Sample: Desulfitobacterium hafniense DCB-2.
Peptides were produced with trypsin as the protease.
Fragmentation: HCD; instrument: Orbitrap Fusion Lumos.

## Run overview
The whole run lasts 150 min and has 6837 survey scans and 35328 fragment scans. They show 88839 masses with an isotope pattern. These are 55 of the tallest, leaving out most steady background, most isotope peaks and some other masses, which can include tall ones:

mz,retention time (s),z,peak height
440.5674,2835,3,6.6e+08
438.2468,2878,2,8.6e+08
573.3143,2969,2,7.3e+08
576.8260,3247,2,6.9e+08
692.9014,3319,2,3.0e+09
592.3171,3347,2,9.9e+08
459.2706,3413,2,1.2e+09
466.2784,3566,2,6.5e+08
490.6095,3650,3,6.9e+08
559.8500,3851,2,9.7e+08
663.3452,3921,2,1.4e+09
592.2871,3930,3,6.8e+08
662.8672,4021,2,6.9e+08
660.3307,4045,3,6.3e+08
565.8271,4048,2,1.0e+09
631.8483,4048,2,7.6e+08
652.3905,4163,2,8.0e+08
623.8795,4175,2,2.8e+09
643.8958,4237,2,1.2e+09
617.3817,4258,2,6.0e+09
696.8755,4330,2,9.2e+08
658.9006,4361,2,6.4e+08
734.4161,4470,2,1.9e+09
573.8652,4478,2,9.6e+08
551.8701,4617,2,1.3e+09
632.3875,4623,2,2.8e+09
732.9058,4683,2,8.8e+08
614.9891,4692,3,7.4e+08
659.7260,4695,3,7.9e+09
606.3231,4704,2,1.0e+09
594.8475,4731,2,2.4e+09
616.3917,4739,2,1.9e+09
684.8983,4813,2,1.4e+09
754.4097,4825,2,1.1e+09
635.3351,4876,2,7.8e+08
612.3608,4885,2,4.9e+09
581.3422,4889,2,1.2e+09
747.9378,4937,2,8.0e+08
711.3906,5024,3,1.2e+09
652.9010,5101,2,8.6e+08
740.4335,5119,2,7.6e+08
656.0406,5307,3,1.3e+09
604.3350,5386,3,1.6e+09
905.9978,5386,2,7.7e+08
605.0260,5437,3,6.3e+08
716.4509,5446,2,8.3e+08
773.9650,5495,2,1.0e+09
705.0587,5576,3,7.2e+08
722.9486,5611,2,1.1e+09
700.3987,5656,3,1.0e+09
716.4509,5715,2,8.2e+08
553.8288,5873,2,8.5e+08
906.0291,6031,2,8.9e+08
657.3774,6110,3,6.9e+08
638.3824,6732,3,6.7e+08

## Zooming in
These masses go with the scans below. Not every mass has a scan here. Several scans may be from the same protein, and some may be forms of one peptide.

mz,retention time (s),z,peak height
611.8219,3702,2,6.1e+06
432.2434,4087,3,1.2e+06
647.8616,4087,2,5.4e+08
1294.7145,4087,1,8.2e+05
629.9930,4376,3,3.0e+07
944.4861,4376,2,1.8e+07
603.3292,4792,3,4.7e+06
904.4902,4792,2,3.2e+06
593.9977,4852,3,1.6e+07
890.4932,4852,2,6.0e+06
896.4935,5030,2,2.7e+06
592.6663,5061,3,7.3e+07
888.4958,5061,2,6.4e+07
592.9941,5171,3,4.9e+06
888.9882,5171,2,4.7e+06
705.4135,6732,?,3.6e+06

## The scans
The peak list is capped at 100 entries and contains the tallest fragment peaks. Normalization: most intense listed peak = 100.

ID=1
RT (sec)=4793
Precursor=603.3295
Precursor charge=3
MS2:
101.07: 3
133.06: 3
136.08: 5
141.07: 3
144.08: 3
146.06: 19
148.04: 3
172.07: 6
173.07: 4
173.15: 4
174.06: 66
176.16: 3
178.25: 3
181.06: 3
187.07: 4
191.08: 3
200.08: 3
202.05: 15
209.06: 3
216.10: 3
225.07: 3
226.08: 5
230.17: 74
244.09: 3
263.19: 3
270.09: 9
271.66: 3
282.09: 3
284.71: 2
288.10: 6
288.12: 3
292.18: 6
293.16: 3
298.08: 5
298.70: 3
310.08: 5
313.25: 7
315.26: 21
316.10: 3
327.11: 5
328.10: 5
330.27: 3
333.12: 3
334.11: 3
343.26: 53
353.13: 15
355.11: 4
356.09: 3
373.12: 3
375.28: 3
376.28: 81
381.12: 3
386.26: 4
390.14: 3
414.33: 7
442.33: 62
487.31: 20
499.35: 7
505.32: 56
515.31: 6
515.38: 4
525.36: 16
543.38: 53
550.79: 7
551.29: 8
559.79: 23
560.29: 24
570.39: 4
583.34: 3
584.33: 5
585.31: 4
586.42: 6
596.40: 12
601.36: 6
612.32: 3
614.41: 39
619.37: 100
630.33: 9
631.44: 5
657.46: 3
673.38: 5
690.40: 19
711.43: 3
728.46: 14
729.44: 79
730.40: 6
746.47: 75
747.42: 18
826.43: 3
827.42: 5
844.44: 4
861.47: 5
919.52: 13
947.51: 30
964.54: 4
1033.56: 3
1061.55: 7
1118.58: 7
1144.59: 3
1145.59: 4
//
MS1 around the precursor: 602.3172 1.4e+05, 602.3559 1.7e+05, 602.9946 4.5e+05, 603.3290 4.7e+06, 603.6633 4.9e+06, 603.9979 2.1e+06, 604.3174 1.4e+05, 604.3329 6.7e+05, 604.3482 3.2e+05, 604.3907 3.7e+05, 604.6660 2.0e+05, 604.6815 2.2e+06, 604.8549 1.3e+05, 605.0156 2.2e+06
Suggested sequence: (tmt)-IVTADW(diox)NGANEK(tmt), good
Interpreted peaks: 144.08 internal NG-CO, 172.07 internal NG, 187.07 internal AD, 216.10 internal NE-CO, 226.08 internal NE-H2O, 230.17 tag ion, 244.09 internal NE, 288.12 internal TAD, 315.26 a1, 333.12 internal W(diox)N, 334.11 internal DW(diox), 343.26 b1, 376.28 y1, 390.14 internal W(diox)NG, 414.33 a2, 442.33 b2, 487.31 y2-H2O, 505.32 y2, 515.38 a3, 525.36 b3-H2O, 543.38 b3, 586.42 a4, 596.40 b4-H2O, 601.36 y3-H2O, 614.41 b4, 619.37 y3, 673.38 y4-NH3, 690.40 y4, 711.43 b5-H2O, 729.44 b5, 730.40 y5-NH3, 747.42 y5, 844.44 y6-NH3, 861.47 y6, 919.52 a6, 947.51 b6, 1033.56 a7, 1061.55 b7, 1118.58 b8

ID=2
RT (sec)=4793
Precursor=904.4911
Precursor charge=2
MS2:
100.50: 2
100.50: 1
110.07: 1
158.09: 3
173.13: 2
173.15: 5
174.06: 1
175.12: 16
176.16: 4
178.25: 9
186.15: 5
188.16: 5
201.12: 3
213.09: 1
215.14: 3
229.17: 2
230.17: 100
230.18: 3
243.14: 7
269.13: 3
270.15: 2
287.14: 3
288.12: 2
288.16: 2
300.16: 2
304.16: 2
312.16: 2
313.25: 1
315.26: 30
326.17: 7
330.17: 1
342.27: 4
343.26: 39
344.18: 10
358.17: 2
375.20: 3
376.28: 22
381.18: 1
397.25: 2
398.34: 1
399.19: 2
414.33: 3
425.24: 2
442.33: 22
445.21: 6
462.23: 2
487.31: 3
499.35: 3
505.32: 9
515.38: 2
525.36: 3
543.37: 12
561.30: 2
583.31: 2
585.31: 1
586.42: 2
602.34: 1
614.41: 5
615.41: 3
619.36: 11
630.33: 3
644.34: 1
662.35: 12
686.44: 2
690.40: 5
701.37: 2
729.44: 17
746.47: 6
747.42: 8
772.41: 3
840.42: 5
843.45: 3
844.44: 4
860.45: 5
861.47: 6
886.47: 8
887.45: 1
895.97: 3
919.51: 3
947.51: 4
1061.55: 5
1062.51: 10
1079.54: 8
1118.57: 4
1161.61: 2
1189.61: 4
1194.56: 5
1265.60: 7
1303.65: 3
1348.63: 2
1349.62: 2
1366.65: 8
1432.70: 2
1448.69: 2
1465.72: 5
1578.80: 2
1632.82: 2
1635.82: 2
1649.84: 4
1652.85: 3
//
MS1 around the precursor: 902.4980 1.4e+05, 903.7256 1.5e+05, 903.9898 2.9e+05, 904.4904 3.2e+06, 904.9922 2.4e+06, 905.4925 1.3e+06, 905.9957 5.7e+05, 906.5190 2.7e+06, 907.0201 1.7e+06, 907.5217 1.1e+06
Same neutral mass as scan 1, at another charge and at about the same time. The peaks in common include scan 1's b7, b8, y1, y2, y3, y4, y5 and y6.
Suggested sequence: (tmt)-IVTADW(diox)NGANEK(tmt), good
Interpreted peaks: 173.13 internal VT-CO, 201.12 internal VT, 230.17 tag ion, 288.12 internal TAD, 315.26 a1, 343.26 b1, 376.28 y1, 414.33 a2, 442.33 b2, 487.31 y2-H2O, 505.32 y2, 515.38 a3, 525.36 b3-H2O, 543.37 b3, 586.42 a4, 602.34 y3-NH3, 614.41 b4, 619.36 y3, 690.40 y4, 729.44 b5, 747.42 y5, 844.44 y6-NH3, 861.47 y6, 895.97 precursor-NH3²⁺, 919.51 a6, 947.51 b6, 1061.55 b7, 1062.51 y7-NH3, 1079.54 y7, 1118.57 b8, 1161.61 a9, 1189.61 b9, 1194.56 y8, 1265.60 y9, 1303.65 b10, 1348.63 y10-H2O, 1349.62 y10-NH3, 1366.65 y10, 1432.70 b11, 1448.69 y11-NH3, 1465.72 y11

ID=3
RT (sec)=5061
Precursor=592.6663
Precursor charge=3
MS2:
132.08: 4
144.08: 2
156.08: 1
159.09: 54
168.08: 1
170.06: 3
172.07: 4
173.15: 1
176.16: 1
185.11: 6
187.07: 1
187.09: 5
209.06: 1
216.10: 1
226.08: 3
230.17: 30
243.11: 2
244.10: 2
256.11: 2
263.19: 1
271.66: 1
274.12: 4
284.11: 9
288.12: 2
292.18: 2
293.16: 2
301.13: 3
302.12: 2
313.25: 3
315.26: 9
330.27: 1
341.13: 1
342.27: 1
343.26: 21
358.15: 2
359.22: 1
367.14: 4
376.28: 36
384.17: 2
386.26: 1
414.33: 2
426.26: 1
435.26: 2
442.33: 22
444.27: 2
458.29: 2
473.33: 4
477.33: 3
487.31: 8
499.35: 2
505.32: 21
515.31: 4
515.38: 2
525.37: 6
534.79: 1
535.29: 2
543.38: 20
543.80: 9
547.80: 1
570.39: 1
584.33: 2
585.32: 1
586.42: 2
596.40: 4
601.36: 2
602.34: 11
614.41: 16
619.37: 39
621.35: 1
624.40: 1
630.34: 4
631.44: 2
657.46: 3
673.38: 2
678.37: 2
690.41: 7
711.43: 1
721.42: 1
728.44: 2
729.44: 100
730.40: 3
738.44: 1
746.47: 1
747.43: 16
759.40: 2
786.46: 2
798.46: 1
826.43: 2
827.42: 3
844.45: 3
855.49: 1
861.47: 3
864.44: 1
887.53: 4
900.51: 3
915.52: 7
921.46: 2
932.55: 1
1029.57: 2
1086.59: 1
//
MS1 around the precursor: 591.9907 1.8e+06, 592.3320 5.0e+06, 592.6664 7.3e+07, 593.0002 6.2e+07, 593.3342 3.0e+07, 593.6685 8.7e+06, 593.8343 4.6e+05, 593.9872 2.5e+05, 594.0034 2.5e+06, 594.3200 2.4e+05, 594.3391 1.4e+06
Compared with scan 1, this peptide measures about 31.99 Da lighter. The peaks in common include that scan's b4, b5, y1, y2, y3, y4, y5 and y6. Moved by the same mass: scan 1's b6 to 915.52, b7 to 1029.57, b8 to 1086.59.
Suggested sequence: (tmt)-IVTADWNGANEK(tmt), firm
Interpreted peaks: 144.08 internal NG-CO, 159.09 imm(W), 172.07 internal NG, 187.07 internal AD, 216.10 internal NE-CO, 226.08 internal NE-H2O, 230.17 tag ion, 243.11 internal NGA, 244.10 internal NE, 274.12 internal DW-CO, 288.12 internal TAD, 301.13 internal WN, 302.12 internal DW, 315.26 a1, 343.26 b1, 358.15 internal WNG, 376.28 y1, 414.33 a2, 442.33 b2, 487.31 y2-H2O, 505.32 y2, 515.38 a3, 525.37 b3-H2O, 543.38 b3, 586.42 a4, 596.40 b4-H2O, 601.36 y3-H2O, 602.34 y3-NH3, 614.41 b4, 619.37 y3, 673.38 y4-NH3, 690.41 y4, 711.43 b5-H2O, 729.44 b5, 730.40 y5-NH3, 747.43 y5, 844.45 y6-NH3, 861.47 y6, 887.53 a6, 915.52 b6, 1029.57 b7, 1086.59 b8

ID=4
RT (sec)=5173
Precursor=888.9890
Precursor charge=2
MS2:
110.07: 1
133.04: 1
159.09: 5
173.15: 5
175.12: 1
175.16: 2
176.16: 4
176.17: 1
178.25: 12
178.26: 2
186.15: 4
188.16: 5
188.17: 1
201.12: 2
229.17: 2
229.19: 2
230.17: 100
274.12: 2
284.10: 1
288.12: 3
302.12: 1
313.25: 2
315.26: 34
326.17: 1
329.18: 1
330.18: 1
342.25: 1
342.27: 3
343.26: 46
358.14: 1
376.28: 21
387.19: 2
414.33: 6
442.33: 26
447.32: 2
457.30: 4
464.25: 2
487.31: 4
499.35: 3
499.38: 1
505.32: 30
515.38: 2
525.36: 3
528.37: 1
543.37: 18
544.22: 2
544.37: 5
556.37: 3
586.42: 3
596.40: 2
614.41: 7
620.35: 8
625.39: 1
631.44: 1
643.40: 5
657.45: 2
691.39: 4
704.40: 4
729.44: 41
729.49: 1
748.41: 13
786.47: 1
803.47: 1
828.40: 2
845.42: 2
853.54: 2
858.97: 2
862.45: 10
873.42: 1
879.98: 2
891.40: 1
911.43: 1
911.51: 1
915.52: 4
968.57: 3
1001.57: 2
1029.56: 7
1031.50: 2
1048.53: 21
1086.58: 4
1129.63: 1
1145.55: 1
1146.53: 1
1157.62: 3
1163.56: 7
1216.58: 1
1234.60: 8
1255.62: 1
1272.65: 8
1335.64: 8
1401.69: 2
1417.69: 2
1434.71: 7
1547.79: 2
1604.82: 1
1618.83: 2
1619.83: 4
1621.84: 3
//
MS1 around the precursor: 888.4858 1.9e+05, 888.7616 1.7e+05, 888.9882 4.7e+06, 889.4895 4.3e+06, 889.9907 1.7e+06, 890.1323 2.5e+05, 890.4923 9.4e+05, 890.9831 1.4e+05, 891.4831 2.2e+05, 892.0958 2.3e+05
Relative to scan 3, this peptide measures about 0.99 Da heavier. The peaks in common include that scan's b3, b4, b5, b6, b7, b8, y1 and y2. Shifted by that mass: that scan's y3 to 620.35, y4 to 691.39, y5 to 748.41, y6 to 862.45.
Suggested sequence: (tmt)-IVTADWNGAN(deam)EK(tmt), firm
Interpreted peaks: 159.09 imm(W), 201.12 internal VT, 230.17 tag ion, 274.12 internal DW-CO, 288.12 internal TAD, 302.12 internal DW, 315.26 a1, 343.26 b1, 358.14 internal NGAN(deam), 376.28 y1, 387.19 internal VTAD, 414.33 a2, 442.33 b2, 487.31 y2-H2O, 505.32 y2, 515.38 a3, 525.36 b3-H2O, 543.37 b3, 586.42 a4, 596.40 b4-H2O, 614.41 b4, 620.35 y3, 691.39 y4, 729.44 b5, 748.41 y5, 845.42 y6-NH3, 862.45 y6, 879.98 precursor-H2O²⁺, 915.52 b6, 1001.57 a7, 1029.56 b7, 1031.50 y7-NH3, 1048.53 y7, 1086.58 b8, 1129.63 a9, 1145.55 y8-H2O, 1146.53 y8-NH3, 1157.62 b9, 1163.56 y8, 1216.58 y9-H2O, 1234.60 y9, 1255.62 b10-NH3, 1272.65 b10, 1335.64 y10, 1401.69 b11, 1417.69 y11-NH3, 1434.71 y11

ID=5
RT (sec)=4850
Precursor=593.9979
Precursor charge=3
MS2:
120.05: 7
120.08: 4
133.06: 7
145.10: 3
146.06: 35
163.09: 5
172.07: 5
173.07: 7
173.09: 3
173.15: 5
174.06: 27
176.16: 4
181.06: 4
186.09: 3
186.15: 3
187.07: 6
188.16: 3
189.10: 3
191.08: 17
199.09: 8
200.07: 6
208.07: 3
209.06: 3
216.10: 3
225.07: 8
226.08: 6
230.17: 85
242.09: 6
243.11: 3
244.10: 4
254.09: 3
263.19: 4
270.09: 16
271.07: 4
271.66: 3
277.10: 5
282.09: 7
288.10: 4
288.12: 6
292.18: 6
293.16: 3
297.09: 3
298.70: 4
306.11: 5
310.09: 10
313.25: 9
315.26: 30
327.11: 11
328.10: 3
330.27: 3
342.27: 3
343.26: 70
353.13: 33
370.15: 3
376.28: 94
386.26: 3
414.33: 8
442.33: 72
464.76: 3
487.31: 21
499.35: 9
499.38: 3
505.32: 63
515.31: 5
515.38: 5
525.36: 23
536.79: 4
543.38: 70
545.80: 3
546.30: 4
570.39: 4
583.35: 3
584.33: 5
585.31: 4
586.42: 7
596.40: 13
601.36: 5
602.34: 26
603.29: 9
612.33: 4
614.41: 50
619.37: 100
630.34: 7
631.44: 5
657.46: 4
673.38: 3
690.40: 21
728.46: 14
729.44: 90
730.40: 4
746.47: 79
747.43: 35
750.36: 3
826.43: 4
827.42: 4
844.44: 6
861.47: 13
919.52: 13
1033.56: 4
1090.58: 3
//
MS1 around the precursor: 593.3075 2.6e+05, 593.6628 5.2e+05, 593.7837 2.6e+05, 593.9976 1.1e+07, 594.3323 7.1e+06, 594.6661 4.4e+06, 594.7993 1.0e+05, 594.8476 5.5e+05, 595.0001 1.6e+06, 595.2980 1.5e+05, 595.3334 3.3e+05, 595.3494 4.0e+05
Relative to scan 3, the neutral mass is about 3.99 Da heavier. Shared peaks include scan 3's b4, b5, y1, y2, y3, y4, y5 and y6. Shifted by that mass: scan 3's b6 to 919.52, b7 to 1033.56, b8 to 1090.58.
Suggested sequence: (tmt)-IVTADW(kyn)NGANEK(tmt), good
Interpreted peaks: 145.10 internal TA-CO, 172.07 internal NG, 173.09 internal TA, 186.09 internal AN, 187.07 internal AD, 216.10 internal NE-CO, 226.08 internal NE-H2O, 230.17 tag ion, 243.11 internal NGA, 244.10 internal NE, 288.12 internal TAD, 306.11 internal DW(kyn), 315.26 a1, 343.26 b1, 376.28 y1, 414.33 a2, 442.33 b2, 487.31 y2-H2O, 505.32 y2, 515.38 a3, 525.36 b3-H2O, 543.38 b3, 586.42 a4, 596.40 b4-H2O, 601.36 y3-H2O, 602.34 y3-NH3, 614.41 b4, 619.37 y3, 673.38 y4-NH3, 690.40 y4, 729.44 b5, 730.40 y5-NH3, 747.43 y5, 844.44 y6-NH3, 861.47 y6, 919.52 b6, 1033.56 b7, 1090.58 b8

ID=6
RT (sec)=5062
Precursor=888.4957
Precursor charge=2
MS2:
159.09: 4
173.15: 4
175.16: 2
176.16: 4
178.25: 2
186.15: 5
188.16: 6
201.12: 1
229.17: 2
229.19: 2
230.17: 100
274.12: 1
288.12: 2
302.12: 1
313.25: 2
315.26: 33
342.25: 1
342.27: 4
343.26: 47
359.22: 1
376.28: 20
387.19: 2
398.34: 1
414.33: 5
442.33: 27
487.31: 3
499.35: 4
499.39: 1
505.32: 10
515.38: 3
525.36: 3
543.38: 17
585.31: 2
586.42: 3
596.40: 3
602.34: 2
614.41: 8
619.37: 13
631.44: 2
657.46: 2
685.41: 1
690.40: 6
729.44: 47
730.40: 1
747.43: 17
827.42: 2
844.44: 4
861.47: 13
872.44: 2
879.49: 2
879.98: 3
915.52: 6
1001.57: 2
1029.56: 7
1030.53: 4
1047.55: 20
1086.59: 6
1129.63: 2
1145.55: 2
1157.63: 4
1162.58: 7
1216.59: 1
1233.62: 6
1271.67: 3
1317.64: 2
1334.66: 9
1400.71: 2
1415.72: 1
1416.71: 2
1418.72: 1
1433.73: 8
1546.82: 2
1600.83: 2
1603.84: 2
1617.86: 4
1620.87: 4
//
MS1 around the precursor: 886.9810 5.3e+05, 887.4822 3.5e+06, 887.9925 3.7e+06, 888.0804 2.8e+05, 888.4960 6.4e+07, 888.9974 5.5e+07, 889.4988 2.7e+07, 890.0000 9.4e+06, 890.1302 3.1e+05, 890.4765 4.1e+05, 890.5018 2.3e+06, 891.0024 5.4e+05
The same neutral mass as scan 3, in a different charge state and at about the same time. Shared peaks include scan 3's b7, b8, y1, y2, y3, y4, y5 and y6.
Suggested sequence: (tmt)-IVTADWNGANEK(tmt), firm
Interpreted peaks: 159.09 imm(W), 201.12 internal VT, 230.17 tag ion, 274.12 internal DW-CO, 288.12 internal TAD, 302.12 internal DW, 315.26 a1, 343.26 b1, 376.28 y1, 387.19 internal VTAD, 414.33 a2, 442.33 b2, 487.31 y2-H2O, 505.32 y2, 515.38 a3, 525.36 b3-H2O, 543.38 b3, 586.42 a4, 596.40 b4-H2O, 602.34 y3-NH3, 614.41 b4, 619.37 y3, 690.40 y4, 729.44 b5, 730.40 y5-NH3, 747.43 y5, 844.44 y6-NH3, 861.47 y6, 879.49 precursor-H2O²⁺, 879.98 precursor-NH3²⁺, 915.52 b6, 1001.57 a7, 1029.56 b7, 1030.53 y7-NH3, 1047.55 y7, 1086.59 b8, 1129.63 a9, 1145.55 y8-NH3, 1157.63 b9, 1162.58 y8, 1216.59 y9-NH3, 1233.62 y9, 1271.67 b10, 1317.64 y10-NH3, 1334.66 y10, 1400.71 b11, 1415.72 y11-H2O, 1416.71 y11-NH3, 1433.73 y11

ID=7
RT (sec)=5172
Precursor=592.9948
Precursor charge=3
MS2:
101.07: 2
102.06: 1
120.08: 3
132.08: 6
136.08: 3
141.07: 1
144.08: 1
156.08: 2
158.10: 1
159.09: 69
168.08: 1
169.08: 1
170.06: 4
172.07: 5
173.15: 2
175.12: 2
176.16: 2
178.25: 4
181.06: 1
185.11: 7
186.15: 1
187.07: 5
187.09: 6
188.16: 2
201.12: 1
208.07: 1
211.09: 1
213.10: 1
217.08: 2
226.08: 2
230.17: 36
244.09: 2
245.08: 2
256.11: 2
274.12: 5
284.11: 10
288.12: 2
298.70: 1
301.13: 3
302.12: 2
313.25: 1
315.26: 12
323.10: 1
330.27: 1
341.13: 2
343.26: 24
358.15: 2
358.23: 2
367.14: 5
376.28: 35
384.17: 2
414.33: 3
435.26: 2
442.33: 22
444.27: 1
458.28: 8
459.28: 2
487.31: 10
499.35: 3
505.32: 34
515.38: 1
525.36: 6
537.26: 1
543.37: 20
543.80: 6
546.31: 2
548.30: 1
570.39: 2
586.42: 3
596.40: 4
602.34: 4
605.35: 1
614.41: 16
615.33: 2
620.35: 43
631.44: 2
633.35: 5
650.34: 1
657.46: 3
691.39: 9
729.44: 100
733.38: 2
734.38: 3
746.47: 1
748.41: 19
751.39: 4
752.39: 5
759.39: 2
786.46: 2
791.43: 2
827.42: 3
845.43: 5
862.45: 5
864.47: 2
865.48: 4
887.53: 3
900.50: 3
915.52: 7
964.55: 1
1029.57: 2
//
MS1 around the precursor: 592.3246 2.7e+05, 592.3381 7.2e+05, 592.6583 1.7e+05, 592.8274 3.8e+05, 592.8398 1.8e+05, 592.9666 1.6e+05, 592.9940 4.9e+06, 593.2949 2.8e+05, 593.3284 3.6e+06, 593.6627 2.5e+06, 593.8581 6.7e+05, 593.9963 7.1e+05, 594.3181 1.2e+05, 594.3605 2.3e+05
Same neutral mass as scan 4, at another charge and at about the same time. Shared peaks include that scan's b6, b7, y1, y2, y3, y4, y5 and y6.
Suggested sequence: (tmt)-IVTADWNGAN(deam)EK(tmt), firm
Interpreted peaks: 102.06 imm(E), 144.08 internal NG-CO, 159.09 imm(W), 172.07 internal NG, 187.07 internal AD, 201.12 internal VT, 217.08 internal N(deam)E-CO, 230.17 tag ion, 244.09 internal GAN(deam), 245.08 internal N(deam)E, 274.12 internal DW-CO, 288.12 internal TAD, 301.13 internal WN, 302.12 internal DW, 315.26 a1, 343.26 b1, 358.15 internal WNG, 376.28 y1, 414.33 a2, 442.33 b2, 487.31 y2-H2O, 505.32 y2, 515.38 a3, 525.36 b3-H2O, 543.37 b3, 586.42 a4, 596.40 b4-H2O, 602.34 y3-H2O, 614.41 b4, 620.35 y3, 691.39 y4, 729.44 b5, 748.41 y5, 845.43 y6-NH3, 862.45 y6, 887.53 a6, 915.52 b6, 1029.57 b7

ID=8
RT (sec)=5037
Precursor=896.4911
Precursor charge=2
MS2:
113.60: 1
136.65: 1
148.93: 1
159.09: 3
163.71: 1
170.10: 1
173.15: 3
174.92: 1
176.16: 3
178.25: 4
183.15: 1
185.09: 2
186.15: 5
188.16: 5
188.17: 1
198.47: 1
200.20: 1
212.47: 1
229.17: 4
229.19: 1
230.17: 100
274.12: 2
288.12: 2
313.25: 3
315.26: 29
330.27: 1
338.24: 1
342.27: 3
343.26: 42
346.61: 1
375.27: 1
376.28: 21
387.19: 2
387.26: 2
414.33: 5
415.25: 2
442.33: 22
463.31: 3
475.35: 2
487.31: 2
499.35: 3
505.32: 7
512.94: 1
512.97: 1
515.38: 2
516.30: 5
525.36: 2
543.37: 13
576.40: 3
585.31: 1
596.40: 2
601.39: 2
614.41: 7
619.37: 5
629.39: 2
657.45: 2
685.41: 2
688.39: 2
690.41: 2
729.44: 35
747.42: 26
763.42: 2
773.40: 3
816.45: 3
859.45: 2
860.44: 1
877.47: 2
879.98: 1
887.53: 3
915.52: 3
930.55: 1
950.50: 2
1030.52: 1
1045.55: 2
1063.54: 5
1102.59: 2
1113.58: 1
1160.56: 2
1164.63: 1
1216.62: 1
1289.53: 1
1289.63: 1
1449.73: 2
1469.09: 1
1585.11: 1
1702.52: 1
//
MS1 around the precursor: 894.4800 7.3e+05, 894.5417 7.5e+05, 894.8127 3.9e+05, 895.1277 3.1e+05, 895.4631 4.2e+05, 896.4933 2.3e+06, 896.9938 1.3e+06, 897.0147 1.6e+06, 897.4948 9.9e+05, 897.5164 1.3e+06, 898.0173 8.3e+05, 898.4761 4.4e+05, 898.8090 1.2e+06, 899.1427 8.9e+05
Suggested sequence: unknown

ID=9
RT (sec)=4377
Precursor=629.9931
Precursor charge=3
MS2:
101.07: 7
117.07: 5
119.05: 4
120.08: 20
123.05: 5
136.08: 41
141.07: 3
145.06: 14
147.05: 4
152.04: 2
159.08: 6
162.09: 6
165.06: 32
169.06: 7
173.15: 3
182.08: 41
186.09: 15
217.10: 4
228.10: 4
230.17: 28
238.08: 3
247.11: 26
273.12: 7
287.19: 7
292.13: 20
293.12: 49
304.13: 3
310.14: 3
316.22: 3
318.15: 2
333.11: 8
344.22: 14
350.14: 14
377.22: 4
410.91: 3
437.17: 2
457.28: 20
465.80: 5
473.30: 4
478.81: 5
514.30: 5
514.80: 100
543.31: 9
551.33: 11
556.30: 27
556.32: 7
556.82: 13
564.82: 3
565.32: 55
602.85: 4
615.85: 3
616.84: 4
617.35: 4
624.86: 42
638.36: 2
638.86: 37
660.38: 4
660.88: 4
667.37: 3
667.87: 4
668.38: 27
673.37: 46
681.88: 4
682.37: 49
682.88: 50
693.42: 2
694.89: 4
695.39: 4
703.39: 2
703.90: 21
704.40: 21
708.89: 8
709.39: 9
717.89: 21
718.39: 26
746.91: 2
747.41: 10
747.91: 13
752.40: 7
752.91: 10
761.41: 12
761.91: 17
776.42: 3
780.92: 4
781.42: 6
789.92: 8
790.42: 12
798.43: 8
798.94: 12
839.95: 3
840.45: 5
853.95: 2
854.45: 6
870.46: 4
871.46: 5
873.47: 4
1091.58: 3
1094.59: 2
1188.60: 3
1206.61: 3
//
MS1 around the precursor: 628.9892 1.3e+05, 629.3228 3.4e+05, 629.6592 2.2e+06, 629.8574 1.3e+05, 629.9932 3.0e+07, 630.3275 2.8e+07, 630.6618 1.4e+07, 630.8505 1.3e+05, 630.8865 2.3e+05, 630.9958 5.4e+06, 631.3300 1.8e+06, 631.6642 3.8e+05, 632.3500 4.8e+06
Suggested sequence: (tmt)-GGPDK(tmt)DTFSASGQY, firm
Interpreted peaks: 101.07 imm(Q), 117.07 internal SG-CO, 120.08 imm(F), 136.08 imm(Y), 141.07 internal SA-H2O, 145.06 internal SG, 159.08 internal SA, 182.08 y1, 186.09 internal GQ, 230.17 tag ion, 273.12 internal SGQ, 287.19 b1, 292.13 y2-H2O, 293.12 y2-NH3, 310.14 y2, 316.22 a2, 344.22 b2, 350.14 y3-NH3, 437.17 y4-NH3, 457.28 b5²⁺, 473.30 internal DK(tmt), 514.80 b6²⁺, 556.30 b4, 556.32 b7-H2O²⁺, 565.32 b7²⁺, 638.86 b8²⁺, 673.37 b9-H2O²⁺, 682.37 b9²⁺, 682.88 b9²⁺ isotope, 708.89 b10-H2O²⁺, 709.39 b10-H2O²⁺ isotope, 717.89 b10²⁺, 718.39 b10²⁺ isotope, 752.40 b11-H2O²⁺, 752.91 b11-H2O²⁺ isotope, 761.41 b11²⁺, 761.91 b11²⁺ isotope, 780.92 b12-H2O²⁺, 781.42 b12-H2O²⁺ isotope, 789.92 b12²⁺, 790.42 b12²⁺ isotope, 853.95 b13²⁺

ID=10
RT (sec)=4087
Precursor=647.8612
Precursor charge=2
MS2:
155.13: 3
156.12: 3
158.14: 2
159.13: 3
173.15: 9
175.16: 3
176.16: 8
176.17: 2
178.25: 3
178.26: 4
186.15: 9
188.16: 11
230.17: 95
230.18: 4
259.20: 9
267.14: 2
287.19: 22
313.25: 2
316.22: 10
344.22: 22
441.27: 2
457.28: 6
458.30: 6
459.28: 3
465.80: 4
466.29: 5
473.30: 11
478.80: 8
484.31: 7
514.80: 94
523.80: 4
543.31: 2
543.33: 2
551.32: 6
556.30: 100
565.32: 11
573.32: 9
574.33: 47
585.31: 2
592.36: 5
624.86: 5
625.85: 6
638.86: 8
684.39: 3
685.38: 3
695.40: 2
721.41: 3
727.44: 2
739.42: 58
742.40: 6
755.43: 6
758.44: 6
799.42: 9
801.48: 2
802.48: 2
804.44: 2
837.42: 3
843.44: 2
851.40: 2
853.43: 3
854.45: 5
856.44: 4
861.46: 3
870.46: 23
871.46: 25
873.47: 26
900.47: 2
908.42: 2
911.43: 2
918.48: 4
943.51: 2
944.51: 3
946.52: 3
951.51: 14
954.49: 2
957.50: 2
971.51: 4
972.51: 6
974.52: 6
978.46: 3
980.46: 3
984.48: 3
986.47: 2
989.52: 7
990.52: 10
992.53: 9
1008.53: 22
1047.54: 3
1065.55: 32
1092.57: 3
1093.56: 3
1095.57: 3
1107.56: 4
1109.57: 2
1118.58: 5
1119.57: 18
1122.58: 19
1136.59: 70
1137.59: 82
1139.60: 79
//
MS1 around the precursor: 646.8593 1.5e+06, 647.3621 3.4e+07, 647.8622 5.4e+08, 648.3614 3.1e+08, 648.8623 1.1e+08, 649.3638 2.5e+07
Against scan 9, the neutral mass is about 593.25 Da lighter. The peaks in common include scan 9's b1, b2, b4, b5²⁺, b6²⁺ and b7²⁺.
Suggested sequence: (tmt)-GGPDK(tmt)DTF, firm
Interpreted peaks: 230.17 tag ion, 259.20 a1, 267.14 y2, 287.19 b1, 316.22 a2, 344.22 b2, 441.27 b3, 457.28 b5²⁺, 514.80 b6²⁺, 556.30 b4, 565.32 b7²⁺, 638.86 precursor-H2O²⁺, 685.38 internal PDK(tmt)D, 721.41 y4-H2O, 739.42 y4, 837.42 y5-NH3, 854.45 y5, 951.51 y6, 990.52 y7-H2O, 1008.53 y7

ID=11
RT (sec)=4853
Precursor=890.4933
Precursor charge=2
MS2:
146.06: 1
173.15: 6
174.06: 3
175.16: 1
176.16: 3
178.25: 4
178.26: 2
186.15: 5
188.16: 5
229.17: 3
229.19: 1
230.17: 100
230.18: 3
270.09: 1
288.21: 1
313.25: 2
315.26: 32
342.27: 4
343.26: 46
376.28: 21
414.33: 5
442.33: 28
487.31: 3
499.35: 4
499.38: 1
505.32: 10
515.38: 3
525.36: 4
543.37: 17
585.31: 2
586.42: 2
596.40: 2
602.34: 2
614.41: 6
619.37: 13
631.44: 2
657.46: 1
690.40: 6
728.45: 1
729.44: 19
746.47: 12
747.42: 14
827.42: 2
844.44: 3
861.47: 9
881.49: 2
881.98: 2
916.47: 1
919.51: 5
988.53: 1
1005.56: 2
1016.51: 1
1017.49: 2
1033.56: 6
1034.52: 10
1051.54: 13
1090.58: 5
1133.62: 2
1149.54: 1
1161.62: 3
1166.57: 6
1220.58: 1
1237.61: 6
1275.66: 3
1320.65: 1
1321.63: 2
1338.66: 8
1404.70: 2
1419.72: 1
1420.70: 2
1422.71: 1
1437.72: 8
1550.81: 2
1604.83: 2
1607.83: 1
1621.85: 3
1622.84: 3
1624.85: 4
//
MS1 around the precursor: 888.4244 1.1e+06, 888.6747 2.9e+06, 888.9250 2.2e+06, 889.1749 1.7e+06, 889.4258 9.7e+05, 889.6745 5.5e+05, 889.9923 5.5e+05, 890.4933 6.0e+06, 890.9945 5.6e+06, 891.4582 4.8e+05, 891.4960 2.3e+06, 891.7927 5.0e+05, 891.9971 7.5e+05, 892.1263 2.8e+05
The same neutral mass as scan 5, at another charge and at about the same time. Shared peaks include scan 5's b7, b8, y1, y2, y3, y4, y5 and y6.
Suggested sequence: (tmt)-IVTADW(kyn)NGANEK(tmt), good
Interpreted peaks: 230.17 tag ion, 315.26 a1, 343.26 b1, 376.28 y1, 414.33 a2, 442.33 b2, 487.31 y2-H2O, 505.32 y2, 515.38 a3, 525.36 b3-H2O, 543.37 b3, 586.42 a4, 596.40 b4-H2O, 602.34 y3-NH3, 614.41 b4, 619.37 y3, 690.40 y4, 729.44 b5, 747.42 y5, 844.44 y6-NH3, 861.47 y6, 881.49 precursor-H2O²⁺, 881.98 precursor-NH3²⁺, 919.51 b6, 1005.56 a7, 1033.56 b7, 1034.52 y7-NH3, 1051.54 y7, 1090.58 b8, 1133.62 a9, 1149.54 y8-NH3, 1161.62 b9, 1166.57 y8, 1220.58 y9-NH3, 1237.61 y9, 1275.66 b10, 1320.65 y10-H2O, 1321.63 y10-NH3, 1338.66 y10, 1404.70 b11, 1419.72 y11-H2O, 1420.70 y11-NH3, 1437.72 y11

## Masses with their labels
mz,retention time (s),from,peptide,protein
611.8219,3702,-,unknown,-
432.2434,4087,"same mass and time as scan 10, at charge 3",(tmt)-GGPDK(tmt)DTF,"Major membrane immunogen, membrane-anchored lipoprotein (B8FP30)"
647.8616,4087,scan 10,(tmt)-GGPDK(tmt)DTF,"Major membrane immunogen, membrane-anchored lipoprotein (B8FP30)"
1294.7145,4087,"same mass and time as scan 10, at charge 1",(tmt)-GGPDK(tmt)DTF,"Major membrane immunogen, membrane-anchored lipoprotein (B8FP30)"
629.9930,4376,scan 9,(tmt)-GGPDK(tmt)DTFSASGQY,"Major membrane immunogen, membrane-anchored lipoprotein (B8FP30)"
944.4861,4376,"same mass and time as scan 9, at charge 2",(tmt)-GGPDK(tmt)DTFSASGQY,"Major membrane immunogen, membrane-anchored lipoprotein (B8FP30)"
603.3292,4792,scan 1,(tmt)-IVTADW(diox)NGANEK(tmt),"Major membrane immunogen, membrane-anchored lipoprotein (B8FP30)"
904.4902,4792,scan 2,(tmt)-IVTADW(diox)NGANEK(tmt),"Major membrane immunogen, membrane-anchored lipoprotein (B8FP30)"
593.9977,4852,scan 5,(tmt)-IVTADW(kyn)NGANEK(tmt),"Major membrane immunogen, membrane-anchored lipoprotein (B8FP30)"
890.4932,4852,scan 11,(tmt)-IVTADW(kyn)NGANEK(tmt),"Major membrane immunogen, membrane-anchored lipoprotein (B8FP30)"
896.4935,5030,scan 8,unknown,-
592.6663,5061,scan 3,(tmt)-IVTADWNGANEK(tmt),"Major membrane immunogen, membrane-anchored lipoprotein (B8FP30)"
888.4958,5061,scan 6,(tmt)-IVTADWNGANEK(tmt),"Major membrane immunogen, membrane-anchored lipoprotein (B8FP30)"
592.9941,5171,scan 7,(tmt)-IVTADWNGAN(deam)EK(tmt),"Major membrane immunogen, membrane-anchored lipoprotein (B8FP30)"
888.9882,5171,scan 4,(tmt)-IVTADWNGAN(deam)EK(tmt),"Major membrane immunogen, membrane-anchored lipoprotein (B8FP30)"
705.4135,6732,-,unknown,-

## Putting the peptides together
- Scans 1, 2, 3, 4, 5, 6, 7, 9, 10 and 11: 3 peptides of Major membrane immunogen, membrane-anchored lipoprotein (Dhaf_1503, B8FP30). These scans cover residues 72-97 of its 415 residues.